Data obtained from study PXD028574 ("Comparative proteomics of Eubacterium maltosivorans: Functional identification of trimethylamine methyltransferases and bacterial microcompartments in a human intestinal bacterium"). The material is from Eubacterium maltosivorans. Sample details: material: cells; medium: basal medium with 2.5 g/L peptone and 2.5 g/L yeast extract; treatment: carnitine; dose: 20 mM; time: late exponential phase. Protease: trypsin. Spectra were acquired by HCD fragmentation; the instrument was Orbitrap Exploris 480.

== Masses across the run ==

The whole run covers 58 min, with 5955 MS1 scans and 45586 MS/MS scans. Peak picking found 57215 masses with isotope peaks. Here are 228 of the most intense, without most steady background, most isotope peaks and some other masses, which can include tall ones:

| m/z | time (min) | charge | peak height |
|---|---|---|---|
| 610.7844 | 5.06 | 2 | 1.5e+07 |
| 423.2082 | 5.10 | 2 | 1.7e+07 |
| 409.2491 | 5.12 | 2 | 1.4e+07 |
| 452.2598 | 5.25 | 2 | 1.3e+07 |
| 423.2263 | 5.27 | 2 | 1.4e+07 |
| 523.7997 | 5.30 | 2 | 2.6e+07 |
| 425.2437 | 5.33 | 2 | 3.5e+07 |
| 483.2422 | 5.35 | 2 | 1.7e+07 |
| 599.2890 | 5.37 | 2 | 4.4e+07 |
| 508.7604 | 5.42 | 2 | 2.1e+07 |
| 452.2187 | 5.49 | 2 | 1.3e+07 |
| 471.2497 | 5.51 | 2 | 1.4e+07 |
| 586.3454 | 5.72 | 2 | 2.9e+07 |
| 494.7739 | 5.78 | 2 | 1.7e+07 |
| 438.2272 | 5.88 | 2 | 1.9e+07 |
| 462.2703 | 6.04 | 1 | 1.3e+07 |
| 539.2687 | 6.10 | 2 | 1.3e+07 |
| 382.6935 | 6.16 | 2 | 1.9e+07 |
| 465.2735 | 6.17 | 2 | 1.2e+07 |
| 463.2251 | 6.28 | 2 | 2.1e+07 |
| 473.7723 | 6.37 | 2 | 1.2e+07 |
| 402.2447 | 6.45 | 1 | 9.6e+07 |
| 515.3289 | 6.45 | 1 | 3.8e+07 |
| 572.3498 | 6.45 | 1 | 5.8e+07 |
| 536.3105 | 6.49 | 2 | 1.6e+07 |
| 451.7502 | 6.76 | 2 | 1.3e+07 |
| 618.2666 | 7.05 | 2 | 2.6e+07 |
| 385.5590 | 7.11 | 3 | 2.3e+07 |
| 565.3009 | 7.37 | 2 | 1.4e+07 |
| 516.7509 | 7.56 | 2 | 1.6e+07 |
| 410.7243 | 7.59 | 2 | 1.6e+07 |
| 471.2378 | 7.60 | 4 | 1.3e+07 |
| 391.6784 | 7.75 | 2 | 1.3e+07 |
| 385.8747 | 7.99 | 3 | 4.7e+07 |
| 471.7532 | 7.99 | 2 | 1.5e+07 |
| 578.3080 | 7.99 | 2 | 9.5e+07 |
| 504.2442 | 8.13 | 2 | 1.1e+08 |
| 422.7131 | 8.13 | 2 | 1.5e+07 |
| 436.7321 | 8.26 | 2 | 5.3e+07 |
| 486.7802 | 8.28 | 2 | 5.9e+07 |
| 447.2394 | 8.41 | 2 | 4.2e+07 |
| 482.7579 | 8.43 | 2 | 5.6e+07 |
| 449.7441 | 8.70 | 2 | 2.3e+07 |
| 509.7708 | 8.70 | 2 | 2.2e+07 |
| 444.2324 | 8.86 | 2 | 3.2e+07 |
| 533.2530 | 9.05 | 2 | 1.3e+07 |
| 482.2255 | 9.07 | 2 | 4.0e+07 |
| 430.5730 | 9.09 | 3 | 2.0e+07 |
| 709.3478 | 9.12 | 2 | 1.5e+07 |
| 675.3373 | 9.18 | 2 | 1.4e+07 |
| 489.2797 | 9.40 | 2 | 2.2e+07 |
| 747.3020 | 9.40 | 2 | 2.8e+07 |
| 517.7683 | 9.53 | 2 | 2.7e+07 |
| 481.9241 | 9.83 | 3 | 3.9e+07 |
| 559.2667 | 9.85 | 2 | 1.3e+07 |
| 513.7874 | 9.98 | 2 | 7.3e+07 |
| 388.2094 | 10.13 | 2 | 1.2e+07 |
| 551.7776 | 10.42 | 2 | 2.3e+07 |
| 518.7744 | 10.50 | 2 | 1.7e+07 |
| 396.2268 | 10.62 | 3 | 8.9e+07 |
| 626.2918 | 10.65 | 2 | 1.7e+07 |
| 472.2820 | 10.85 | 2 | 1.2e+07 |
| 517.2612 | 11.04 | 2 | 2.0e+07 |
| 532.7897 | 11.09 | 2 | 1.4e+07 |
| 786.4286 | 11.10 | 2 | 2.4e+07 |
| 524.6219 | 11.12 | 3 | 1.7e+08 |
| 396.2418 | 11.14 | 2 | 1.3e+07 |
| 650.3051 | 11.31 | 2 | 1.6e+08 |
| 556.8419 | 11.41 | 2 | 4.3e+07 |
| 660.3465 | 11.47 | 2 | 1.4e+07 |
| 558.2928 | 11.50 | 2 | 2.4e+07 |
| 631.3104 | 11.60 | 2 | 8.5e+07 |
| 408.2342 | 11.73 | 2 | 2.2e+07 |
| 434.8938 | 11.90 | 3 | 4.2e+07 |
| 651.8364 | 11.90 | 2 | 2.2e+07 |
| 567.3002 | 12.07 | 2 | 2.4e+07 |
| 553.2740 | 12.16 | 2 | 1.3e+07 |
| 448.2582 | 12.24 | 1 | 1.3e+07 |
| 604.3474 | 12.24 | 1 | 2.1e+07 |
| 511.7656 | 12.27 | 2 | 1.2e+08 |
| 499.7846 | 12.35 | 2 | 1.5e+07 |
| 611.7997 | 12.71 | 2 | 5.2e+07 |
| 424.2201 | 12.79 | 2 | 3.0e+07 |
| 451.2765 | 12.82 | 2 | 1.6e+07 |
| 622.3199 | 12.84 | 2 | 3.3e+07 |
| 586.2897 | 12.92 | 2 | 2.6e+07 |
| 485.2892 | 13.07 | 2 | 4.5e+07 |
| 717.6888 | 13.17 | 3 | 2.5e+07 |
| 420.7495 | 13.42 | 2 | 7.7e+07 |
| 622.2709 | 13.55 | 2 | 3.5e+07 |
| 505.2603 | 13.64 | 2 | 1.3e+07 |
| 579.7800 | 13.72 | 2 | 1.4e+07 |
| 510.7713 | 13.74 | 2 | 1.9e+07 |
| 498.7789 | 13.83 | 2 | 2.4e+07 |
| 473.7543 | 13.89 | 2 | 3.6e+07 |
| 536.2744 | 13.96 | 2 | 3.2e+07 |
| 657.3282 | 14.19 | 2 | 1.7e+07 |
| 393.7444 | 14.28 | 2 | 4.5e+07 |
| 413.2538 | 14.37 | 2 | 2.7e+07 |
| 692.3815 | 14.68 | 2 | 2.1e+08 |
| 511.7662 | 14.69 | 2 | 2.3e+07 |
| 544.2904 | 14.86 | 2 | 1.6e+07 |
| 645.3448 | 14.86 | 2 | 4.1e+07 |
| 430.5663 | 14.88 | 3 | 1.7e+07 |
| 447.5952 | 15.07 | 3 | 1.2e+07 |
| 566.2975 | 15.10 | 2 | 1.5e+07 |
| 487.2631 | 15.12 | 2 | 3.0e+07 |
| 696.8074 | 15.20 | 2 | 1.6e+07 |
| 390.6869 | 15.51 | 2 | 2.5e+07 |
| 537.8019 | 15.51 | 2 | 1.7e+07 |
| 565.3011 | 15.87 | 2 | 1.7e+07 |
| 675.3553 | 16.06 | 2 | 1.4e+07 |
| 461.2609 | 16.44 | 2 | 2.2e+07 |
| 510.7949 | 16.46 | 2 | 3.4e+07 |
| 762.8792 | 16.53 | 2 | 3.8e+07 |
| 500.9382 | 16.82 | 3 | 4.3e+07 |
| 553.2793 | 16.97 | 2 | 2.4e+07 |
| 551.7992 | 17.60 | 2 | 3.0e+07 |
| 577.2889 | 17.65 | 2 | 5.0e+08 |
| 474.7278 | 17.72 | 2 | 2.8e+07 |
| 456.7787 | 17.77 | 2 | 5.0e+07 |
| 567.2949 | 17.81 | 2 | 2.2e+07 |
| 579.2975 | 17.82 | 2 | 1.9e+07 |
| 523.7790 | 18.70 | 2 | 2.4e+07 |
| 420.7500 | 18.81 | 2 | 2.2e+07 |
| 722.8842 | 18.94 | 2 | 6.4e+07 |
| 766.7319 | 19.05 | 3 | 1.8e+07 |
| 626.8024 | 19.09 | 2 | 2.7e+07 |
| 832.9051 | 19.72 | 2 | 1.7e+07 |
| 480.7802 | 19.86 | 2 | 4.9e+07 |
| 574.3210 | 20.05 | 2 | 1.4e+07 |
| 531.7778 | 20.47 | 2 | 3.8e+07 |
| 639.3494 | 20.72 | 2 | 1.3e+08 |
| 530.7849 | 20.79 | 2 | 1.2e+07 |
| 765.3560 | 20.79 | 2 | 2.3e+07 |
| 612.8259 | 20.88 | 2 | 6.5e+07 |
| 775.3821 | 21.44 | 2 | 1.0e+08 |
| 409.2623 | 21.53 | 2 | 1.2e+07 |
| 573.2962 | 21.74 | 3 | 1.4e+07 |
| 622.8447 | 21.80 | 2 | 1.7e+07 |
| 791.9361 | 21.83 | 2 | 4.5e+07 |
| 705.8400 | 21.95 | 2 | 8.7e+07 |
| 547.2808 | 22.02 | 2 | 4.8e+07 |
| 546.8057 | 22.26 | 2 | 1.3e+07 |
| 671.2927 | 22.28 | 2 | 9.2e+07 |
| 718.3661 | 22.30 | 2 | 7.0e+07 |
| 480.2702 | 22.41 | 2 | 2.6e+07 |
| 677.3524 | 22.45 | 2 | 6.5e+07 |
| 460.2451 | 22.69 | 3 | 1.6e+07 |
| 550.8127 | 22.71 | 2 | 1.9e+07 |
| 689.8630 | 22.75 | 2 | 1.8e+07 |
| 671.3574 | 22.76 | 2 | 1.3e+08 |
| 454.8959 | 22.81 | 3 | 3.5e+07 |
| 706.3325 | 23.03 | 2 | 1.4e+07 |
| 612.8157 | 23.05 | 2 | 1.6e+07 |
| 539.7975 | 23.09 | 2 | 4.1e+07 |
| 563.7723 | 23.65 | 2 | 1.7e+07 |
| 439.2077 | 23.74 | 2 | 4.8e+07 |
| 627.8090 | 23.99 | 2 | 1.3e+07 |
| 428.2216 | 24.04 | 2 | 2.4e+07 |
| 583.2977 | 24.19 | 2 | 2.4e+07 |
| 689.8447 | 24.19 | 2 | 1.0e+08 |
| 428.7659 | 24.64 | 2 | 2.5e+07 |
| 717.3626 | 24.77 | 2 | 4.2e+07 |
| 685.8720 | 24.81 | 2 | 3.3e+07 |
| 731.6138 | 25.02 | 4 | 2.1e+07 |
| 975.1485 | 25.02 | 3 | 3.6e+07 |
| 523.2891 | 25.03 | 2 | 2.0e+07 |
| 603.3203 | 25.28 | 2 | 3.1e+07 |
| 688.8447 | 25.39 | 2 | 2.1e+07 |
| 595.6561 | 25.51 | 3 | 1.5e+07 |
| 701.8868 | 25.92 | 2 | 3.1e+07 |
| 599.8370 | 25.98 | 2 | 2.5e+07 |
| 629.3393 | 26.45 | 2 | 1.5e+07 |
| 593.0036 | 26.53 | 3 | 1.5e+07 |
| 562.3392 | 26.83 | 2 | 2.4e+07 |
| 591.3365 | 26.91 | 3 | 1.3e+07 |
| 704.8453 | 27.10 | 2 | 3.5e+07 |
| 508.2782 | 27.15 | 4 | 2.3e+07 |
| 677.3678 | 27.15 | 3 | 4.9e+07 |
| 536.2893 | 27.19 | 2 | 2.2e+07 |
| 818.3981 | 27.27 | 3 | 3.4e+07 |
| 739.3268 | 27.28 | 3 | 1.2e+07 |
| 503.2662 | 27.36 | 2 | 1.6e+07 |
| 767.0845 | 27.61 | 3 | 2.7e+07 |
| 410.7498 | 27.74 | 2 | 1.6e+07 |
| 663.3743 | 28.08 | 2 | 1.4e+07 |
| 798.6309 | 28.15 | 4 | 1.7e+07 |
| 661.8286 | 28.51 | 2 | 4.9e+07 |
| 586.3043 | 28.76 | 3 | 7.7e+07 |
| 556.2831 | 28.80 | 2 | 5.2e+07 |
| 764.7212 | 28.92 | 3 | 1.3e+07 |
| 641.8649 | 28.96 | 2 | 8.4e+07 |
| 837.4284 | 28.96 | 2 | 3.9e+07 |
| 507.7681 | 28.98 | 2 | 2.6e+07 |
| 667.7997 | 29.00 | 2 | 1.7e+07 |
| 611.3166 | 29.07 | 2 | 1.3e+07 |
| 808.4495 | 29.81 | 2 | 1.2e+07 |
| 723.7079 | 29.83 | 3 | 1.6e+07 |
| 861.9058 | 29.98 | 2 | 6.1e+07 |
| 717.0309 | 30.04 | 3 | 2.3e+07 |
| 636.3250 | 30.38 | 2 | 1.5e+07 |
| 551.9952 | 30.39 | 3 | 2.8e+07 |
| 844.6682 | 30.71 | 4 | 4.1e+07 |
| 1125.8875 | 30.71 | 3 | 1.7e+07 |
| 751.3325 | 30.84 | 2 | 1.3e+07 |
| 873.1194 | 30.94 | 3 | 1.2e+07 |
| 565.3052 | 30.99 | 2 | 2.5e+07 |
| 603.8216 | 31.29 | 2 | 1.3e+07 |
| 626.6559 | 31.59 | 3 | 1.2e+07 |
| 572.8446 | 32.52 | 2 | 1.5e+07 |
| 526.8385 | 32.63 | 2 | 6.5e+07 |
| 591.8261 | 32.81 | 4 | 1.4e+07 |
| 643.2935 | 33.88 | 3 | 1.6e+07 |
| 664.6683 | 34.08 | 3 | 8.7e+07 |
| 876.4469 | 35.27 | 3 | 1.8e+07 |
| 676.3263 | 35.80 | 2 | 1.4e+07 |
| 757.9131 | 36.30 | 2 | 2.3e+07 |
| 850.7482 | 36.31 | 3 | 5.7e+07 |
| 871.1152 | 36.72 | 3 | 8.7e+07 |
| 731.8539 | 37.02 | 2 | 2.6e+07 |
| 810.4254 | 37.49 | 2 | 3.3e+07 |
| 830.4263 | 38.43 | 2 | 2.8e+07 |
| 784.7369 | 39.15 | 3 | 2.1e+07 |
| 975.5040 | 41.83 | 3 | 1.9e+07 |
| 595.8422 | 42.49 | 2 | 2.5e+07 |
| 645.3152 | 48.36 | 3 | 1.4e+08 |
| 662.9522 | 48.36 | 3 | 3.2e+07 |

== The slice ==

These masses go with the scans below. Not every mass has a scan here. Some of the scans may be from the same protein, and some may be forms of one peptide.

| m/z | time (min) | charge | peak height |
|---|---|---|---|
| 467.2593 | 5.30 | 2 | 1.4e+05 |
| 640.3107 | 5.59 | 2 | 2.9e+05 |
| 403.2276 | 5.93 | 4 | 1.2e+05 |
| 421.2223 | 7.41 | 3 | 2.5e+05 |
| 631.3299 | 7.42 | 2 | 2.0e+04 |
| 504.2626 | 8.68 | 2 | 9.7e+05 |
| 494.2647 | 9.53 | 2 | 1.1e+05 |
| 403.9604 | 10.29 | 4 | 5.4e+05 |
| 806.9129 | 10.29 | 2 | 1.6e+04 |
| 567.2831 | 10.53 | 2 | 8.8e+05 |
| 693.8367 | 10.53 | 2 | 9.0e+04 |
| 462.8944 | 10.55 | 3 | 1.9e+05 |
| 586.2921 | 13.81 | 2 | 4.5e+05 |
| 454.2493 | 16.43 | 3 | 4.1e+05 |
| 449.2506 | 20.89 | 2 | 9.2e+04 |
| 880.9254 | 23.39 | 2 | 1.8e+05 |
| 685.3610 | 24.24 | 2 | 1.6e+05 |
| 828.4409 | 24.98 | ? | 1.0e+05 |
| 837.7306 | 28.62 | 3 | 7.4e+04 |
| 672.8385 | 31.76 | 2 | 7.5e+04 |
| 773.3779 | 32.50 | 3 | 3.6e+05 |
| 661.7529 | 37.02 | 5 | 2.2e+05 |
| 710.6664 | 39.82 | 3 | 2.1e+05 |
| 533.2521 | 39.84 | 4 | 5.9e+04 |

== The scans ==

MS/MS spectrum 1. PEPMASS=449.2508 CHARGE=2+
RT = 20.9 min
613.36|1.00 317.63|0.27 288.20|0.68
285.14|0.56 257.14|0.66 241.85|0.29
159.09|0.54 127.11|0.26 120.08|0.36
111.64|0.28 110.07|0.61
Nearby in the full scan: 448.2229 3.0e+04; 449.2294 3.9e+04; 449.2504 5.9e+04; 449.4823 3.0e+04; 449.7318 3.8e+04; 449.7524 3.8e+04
Shortlist:
  HFPLDIR (prob. 0.75)
Ion assignments: 288.20 y2 +IR, 613.36 y5 +PLD, 285.14 b2 +HF, 257.14 a2, 110.07 immonium H, 120.08 immonium F

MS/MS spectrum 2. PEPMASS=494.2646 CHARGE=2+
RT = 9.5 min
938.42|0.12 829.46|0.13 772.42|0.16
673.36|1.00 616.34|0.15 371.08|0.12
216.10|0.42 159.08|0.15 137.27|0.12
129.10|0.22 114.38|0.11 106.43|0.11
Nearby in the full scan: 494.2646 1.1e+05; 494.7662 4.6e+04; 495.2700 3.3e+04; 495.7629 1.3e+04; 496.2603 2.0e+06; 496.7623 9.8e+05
Shortlist:
  TGGVGGEIAAR (prob. 0.90)
Ion assignments: 616.34 y6, 673.36 y7 +G, 772.42 y8 +V, 829.46 y9 +G, 159.08 b2 +TG, 216.10 b3 +G

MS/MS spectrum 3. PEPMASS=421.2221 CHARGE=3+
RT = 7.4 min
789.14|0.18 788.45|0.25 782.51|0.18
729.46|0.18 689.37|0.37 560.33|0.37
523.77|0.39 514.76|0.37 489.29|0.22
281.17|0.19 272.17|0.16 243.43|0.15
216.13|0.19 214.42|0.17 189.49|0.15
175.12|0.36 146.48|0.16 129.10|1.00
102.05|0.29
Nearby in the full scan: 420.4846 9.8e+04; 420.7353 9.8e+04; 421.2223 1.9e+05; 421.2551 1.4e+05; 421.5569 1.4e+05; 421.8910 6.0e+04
Shortlist:
  SKEEVEAWRK (prob. 0.99)
Ion assignments: 489.29 y3 +WRK, 560.33 y4 +A, 689.37 y5 +E, 788.45 y6 +V, 523.77 y8^2 +EE, 216.13 b2 +SK, 129.10 y1-H2O, 514.76 y8-H2O^2, 102.05 immonium E

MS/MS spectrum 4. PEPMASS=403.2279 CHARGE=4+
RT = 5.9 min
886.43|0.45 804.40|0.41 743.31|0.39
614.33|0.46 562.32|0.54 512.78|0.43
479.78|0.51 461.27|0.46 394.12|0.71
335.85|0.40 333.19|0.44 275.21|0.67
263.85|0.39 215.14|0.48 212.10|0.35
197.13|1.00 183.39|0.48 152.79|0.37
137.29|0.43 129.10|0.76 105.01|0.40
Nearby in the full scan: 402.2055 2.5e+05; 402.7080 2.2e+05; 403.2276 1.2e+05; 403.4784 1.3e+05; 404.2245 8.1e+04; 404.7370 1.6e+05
Shortlist:
  EIAEKNHLITADKK (prob. 0.60)
Ion assignments: 275.21 y2 +KK, 461.27 y4 +AD, 562.32 y5 +T, 129.10 y1-H2O, 804.40 b7-H2O, 215.14 a2

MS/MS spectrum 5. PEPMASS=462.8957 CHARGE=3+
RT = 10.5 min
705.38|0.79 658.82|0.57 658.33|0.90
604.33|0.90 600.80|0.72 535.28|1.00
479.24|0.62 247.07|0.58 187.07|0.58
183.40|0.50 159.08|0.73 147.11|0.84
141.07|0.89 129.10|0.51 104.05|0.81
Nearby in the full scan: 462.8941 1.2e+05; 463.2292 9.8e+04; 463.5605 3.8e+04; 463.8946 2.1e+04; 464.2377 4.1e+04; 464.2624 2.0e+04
Shortlist:
  ADMLNHTASEAVK (prob. 0.99)
Ion assignments: 147.11 y1 +K, 604.33 y6, 705.38 y7 +T, 535.28 y10^2 +LNH, 600.80 y11^2 +M, 658.33 y12^2 +D, 187.07 b2 +AD, 129.10 y1-H2O, 159.08 a2, 247.07 int. DM, 104.05 immonium M

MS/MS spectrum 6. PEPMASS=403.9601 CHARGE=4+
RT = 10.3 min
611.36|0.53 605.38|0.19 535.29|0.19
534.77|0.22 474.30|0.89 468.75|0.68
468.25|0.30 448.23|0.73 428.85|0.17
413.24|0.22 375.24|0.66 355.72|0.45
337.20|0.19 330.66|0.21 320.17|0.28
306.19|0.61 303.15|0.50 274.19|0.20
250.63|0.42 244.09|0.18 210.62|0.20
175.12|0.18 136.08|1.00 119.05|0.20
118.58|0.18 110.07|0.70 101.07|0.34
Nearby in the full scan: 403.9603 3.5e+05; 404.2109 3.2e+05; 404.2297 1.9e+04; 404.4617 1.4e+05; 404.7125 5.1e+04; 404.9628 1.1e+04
Shortlist:
  YRQPDQDVHVTVR (prob. 0.99)
Ion assignments: 175.12 y1 +R, 274.19 y2 +V, 375.24 y3 +T, 474.30 y4 +V, 611.36 y5 +H, 306.19 y5^2, 355.72 y6^2 +V, 413.24 y7^2 +D, 534.77 y9^2 +DQ, 320.17 b2 +YR, 448.23 b3 +Q, 330.66 b5^2 +PD, 468.25 y8-H2O^2, 468.75 y8-NH3^2, 303.15 b2-NH3, 244.09 int. DQ, 101.07 immonium Q, 110.07 immonium H, 136.08 immonium Y

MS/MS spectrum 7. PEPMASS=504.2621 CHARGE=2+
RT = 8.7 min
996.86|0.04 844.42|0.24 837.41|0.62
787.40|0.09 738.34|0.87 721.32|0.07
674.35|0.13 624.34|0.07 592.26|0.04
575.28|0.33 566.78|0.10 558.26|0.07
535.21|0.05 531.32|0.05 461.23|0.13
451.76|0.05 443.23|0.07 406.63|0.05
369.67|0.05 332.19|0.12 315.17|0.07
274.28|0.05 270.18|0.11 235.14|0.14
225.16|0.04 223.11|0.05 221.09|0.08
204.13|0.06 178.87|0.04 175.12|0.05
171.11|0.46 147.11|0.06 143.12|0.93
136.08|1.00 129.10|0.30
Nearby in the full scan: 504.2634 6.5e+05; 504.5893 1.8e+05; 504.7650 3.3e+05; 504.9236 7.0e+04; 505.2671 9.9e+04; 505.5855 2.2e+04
Shortlist:
  GIVYNEQGK (prob. 0.99)
Ion assignments: 147.11 y1 +K, 204.13 y2 +G, 332.19 y3 +Q, 461.23 y4 +E, 575.28 y5 +N, 738.34 y6 +Y, 369.67 y6^2, 837.41 y7 +V, 171.11 b2 +GI, 270.18 b3 +V, 129.10 y1-H2O, 315.17 y3-NH3, 443.23 y4-H2O, 558.26 y5-NH3, 721.32 y6-NH3, 143.12 a2, 535.21 int. YNEQ, 136.08 immonium Y

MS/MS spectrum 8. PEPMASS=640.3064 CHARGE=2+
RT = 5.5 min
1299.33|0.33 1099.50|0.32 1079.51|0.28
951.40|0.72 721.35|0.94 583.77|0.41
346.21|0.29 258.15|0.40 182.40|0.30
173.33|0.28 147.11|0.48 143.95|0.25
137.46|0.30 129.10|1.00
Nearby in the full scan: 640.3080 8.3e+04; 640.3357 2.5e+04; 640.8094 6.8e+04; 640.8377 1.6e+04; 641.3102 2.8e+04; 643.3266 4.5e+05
Shortlist:
  LSKDDPDYAQK (prob. 0.90)
Ion assignments: 147.11 y1 +K, 346.21 y3 +AQ, 721.35 y6 +PDY, 951.40 y8 +DD, 1079.51 y9 +K, 583.77 y10^2 +S, 129.10 y1-H2O, 258.15 y2-NH3

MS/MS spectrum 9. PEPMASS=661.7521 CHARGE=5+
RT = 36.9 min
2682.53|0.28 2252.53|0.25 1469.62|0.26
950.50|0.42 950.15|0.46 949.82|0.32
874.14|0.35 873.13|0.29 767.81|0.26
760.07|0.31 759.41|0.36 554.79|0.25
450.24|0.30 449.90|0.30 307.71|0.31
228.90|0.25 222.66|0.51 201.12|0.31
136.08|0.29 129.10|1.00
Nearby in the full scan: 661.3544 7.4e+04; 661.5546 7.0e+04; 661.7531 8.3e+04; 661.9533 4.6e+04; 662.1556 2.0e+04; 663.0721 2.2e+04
Shortlist: none found

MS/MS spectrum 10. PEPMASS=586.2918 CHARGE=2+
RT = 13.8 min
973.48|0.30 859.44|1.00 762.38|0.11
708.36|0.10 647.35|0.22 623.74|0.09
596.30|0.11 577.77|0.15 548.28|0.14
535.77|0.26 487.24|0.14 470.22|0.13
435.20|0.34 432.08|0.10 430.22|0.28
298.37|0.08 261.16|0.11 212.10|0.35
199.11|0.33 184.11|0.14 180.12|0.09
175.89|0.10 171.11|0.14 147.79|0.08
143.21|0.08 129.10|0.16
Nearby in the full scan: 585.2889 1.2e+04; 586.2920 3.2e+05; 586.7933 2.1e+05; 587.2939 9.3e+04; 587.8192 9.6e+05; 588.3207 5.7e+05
Shortlist:
  TPNPDVLC[Propionamide]NK (prob. 0.90)
Ion assignments: 261.16 y2 +NK, 435.20 y3 +C[Propionamide], 548.28 y4 +L, 647.35 y5 +V, 762.38 y6 +D, 859.44 y7 +P, 430.22 y7^2, 973.48 y8 +N, 487.24 y8^2, 535.77 y9^2 +P, 199.11 b2 +TP, 129.10 y1-H2O, 171.11 a2, 577.77 parent-NH3^2, 184.11 int. PN-CO, 212.10 int. PN

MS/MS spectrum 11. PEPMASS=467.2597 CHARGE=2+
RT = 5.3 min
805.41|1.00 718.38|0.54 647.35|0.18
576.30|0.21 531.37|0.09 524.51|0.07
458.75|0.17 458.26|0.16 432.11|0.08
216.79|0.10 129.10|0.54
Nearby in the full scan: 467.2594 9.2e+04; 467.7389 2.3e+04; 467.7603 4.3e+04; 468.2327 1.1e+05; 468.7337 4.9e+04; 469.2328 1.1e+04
Shortlist:
  KSIGSASQR (prob. 0.90)
Ion assignments: 718.38 y7, 805.41 y8 +S, 458.26 parent-H2O^2, 458.75 parent-NH3^2

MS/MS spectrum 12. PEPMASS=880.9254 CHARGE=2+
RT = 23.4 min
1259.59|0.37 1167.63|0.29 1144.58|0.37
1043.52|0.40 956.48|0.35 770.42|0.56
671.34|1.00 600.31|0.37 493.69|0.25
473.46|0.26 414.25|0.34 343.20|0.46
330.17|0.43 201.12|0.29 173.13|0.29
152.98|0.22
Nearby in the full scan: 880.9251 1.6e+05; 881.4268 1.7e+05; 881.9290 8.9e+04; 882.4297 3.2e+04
Shortlist:
  SLEATDTSWVAGEAPAR (prob. 0.99)
Ion assignments: 343.20 y3 +PAR, 414.25 y4 +A, 600.31 y6 +GE, 671.34 y7 +A, 770.42 y8 +V, 956.48 y9 +W, 1043.52 y10 +S, 1144.58 y11 +T, 1259.59 y12 +D, 201.12 b2 +SL, 330.17 b3 +E, 173.13 a2

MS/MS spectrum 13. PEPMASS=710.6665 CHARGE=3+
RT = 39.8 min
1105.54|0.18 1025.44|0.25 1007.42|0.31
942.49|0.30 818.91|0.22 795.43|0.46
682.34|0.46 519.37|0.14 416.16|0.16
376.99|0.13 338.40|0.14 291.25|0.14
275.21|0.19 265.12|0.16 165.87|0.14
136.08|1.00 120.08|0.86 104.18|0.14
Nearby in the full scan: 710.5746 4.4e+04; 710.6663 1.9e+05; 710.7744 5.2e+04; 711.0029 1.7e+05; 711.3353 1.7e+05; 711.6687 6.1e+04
Shortlist:
  EYYDHVFAYFLDEYKK (prob. 0.90)
Ion assignments: 275.21 y2 +KK, 682.34 y5 +DEY, 795.43 y6 +L, 942.49 y7 +F, 1105.54 y8 +Y, 1025.44 b8, 1007.42 b8-H2O, 265.12 a2, 120.08 immonium F, 136.08 immonium Y

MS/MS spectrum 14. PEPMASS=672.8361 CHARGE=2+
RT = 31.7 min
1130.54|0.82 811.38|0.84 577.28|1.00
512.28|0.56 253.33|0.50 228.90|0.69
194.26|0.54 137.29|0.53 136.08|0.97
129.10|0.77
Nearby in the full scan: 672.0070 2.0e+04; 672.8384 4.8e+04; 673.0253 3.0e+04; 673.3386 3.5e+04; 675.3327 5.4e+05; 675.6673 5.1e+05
Shortlist:
  LTYGVSFPMMAK (prob. 0.90)
Ion assignments: 577.28 y5, 811.38 y7 +SF, 1130.54 y10 +YGV, 129.10 y1-H2O, 136.08 immonium Y

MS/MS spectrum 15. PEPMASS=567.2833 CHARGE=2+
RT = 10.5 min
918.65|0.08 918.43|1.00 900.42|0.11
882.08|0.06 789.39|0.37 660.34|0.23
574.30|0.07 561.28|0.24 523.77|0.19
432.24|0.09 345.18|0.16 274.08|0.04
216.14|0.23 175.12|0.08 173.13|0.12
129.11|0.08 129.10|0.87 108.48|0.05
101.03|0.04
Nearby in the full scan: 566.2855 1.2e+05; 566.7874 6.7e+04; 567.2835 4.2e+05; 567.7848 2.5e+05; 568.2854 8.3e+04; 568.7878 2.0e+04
Against scan 3, this peptide measures about 128.09 Da lighter. Shared peaks include that scan's b2. Shifted by that mass: that scan's y4 to 432.24 (y3 here), y5 to 561.28 (y4 here), y6 to 660.34 (y5 here).
Shortlist:
  SKEEVEAWR (prob. 0.99)
Ion assignments: 175.12 y1 +R, 432.24 y3 +AW, 561.28 y4 +E, 660.34 y5 +V, 789.39 y6 +E, 918.43 y7 +E, 523.77 y8^2 +K, 216.14 b2 +SK, 345.18 b3 +E, 900.42 y7-H2O, 129.11 immonium R

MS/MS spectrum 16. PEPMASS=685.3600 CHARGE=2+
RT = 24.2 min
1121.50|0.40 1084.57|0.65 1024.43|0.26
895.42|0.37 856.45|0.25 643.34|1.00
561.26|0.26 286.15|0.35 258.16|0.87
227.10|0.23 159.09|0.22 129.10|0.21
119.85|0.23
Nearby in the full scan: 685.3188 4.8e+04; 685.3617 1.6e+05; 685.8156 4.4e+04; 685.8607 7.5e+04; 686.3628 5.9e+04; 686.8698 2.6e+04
Shortlist:
  WVLDNVPAAQEK (prob. 0.90)
Ion assignments: 643.34 y6, 856.45 y8 +NV, 1084.57 y10 +LD, 286.15 b2 +WV, 129.10 y1-H2O, 258.16 a2, 159.09 immonium W

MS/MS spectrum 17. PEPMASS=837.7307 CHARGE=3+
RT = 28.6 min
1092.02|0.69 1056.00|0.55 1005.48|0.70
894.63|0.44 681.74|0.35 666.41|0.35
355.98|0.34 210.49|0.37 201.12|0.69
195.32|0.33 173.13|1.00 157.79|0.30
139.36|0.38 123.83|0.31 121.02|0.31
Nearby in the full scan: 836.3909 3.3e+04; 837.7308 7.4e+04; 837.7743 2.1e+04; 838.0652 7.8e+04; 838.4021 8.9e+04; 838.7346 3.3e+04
Shortlist:
  SLEATDTSWVAGEAPAREFACTAK (prob. 0.60)
Ion assignments: 1005.48 y19^2, 1056.00 y20^2 +T, 201.12 b2 +SL, 173.13 a2

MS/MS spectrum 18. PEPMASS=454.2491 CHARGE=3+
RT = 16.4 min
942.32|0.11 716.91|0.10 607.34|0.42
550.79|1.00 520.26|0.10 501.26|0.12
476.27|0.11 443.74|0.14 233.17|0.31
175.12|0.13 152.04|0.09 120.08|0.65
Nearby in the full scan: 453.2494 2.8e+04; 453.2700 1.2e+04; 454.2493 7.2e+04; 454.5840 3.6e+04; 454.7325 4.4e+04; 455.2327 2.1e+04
Shortlist:
  FLVDRDGNVVAR (prob. 0.90)
Ion assignments: 175.12 y1 +R, 443.74 y8^2, 501.26 y9^2 +D, 550.79 y10^2 +V, 607.34 y11^2 +L, 233.17 a2, 120.08 immonium F

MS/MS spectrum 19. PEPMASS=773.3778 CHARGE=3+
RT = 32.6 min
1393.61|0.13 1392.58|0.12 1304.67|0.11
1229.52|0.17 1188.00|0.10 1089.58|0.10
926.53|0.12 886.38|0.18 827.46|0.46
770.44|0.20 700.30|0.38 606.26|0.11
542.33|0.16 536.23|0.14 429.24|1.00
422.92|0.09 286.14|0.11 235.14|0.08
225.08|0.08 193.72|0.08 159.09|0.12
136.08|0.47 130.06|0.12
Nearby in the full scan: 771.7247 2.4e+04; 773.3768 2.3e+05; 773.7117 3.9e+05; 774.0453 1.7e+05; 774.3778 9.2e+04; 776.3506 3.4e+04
Shortlist:
  HSNVFDWQGSAYVGEVIPNAK (prob. 0.99)
Ion assignments: 429.24 y4, 542.33 y5 +I, 770.44 y7 +EV, 827.46 y8 +G, 926.53 y9 +V, 1089.58 y10 +Y, 1304.67 y13 +GSA, 700.30 b6, 886.38 b7 +W, 536.23 b9^2 +QG, 1229.52 b11 +SA, 1392.58 b12 +Y, 606.26 b11-H2O^2, 286.14 int. VGE, 136.08 immonium Y, 159.09 immonium W

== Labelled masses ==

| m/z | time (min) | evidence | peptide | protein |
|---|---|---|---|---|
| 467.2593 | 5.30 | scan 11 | KSIGSASQR | - |
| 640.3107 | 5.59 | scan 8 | LSKDDPDYAQK | Glutathione peroxidase (A0A4P9CBL7) |
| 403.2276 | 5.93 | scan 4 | EIAEKNHLITADKK (uncertain) | mnmA, if the peptide is right |
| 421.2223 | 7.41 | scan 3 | SKEEVEAWRK | Thiamine pyrophosphate-dependent dehydrogenase E1 component subunit alpha (A0A4V1GLY3) |
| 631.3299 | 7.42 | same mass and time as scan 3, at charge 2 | SKEEVEAWRK | Thiamine pyrophosphate-dependent dehydrogenase E1 component subunit alpha (A0A4V1GLY3) |
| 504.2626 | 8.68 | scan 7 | GIVYNEQGK | glpK |
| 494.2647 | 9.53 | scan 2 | TGGVGGEIAAR | Alpha-ketoacid dehydrogenase subunit beta (A0A4P9C9H9) |
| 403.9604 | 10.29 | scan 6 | YRQPDQDVHVTVR | mnmA |
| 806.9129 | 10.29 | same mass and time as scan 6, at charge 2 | YRQPDQDVHVTVR | mnmA |
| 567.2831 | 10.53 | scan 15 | SKEEVEAWR | Thiamine pyrophosphate-dependent dehydrogenase E1 component subunit alpha (A0A4V1GLY3) |
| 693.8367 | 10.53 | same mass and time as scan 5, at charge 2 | ADMLNHTASEAVK | Amidohydrolase (A0A4P9CDF5) |
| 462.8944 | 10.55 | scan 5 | ADMLNHTASEAVK | Amidohydrolase (A0A4P9CDF5) |
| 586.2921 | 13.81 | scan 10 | TPNPDVLC[Propionamide]NK | mnmA |
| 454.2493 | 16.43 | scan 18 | FLVDRDGNVVAR | Glutathione peroxidase (A0A4P9CBL7) |
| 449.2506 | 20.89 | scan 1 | HFPLDIR (uncertain) | Amidohydrolase (A0A4P9CDF5), if the peptide is right |
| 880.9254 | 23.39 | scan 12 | SLEATDTSWVAGEAPAR | mnmA |
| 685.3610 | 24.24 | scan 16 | WVLDNVPAAQEK | glpK |
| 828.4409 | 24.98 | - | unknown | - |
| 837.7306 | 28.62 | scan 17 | SLEATDTSWVAGEAPAREFACTAK (uncertain) | mnmA, if the peptide is right |
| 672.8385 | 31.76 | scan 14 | LTYGVSFPMMAK | Glutathione peroxidase (A0A4P9CBL7) |
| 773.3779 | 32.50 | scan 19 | HSNVFDWQGSAYVGEVIPNAK | Alpha/beta hydrolase (A0A4P9C652) |
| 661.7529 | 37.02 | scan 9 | unknown | - |
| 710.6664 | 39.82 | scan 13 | EYYDHVFAYFLDEYKK | mnmA |
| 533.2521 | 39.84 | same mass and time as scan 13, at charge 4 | EYYDHVFAYFLDEYKK | mnmA |

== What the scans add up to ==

- Scans 3 and 15: 2 peptides of Thiamine pyrophosphate-dependent dehydrogenase E1 component subunit alpha (CPZ25_008600, A0A4V1GLY3). These scans cover residues 254-263 of its 320 residues.
- Scans 6, 10, 12 and 13: 4 peptides of tRNA-specific 2-thiouridylase MnmA (mnmA, A0A4P9C7C0). These scans cover residues 72-87, 90-99, 279-295 and 305-317 of its 359 residues. Scans 4 and 17 may belong here too.
- Scans 7 and 16: 2 peptides of Glycerol kinase (glpK, A0A4P9CCW8). These scans cover residues 17-25 and 142-153 of its 494 residues.
- Scans 8, 14 and 18: 3 peptides of Glutathione peroxidase (CPZ25_017440, A0A4P9CBL7). These scans cover residues 84-95, 133-143 and 153-164 of its 182 residues.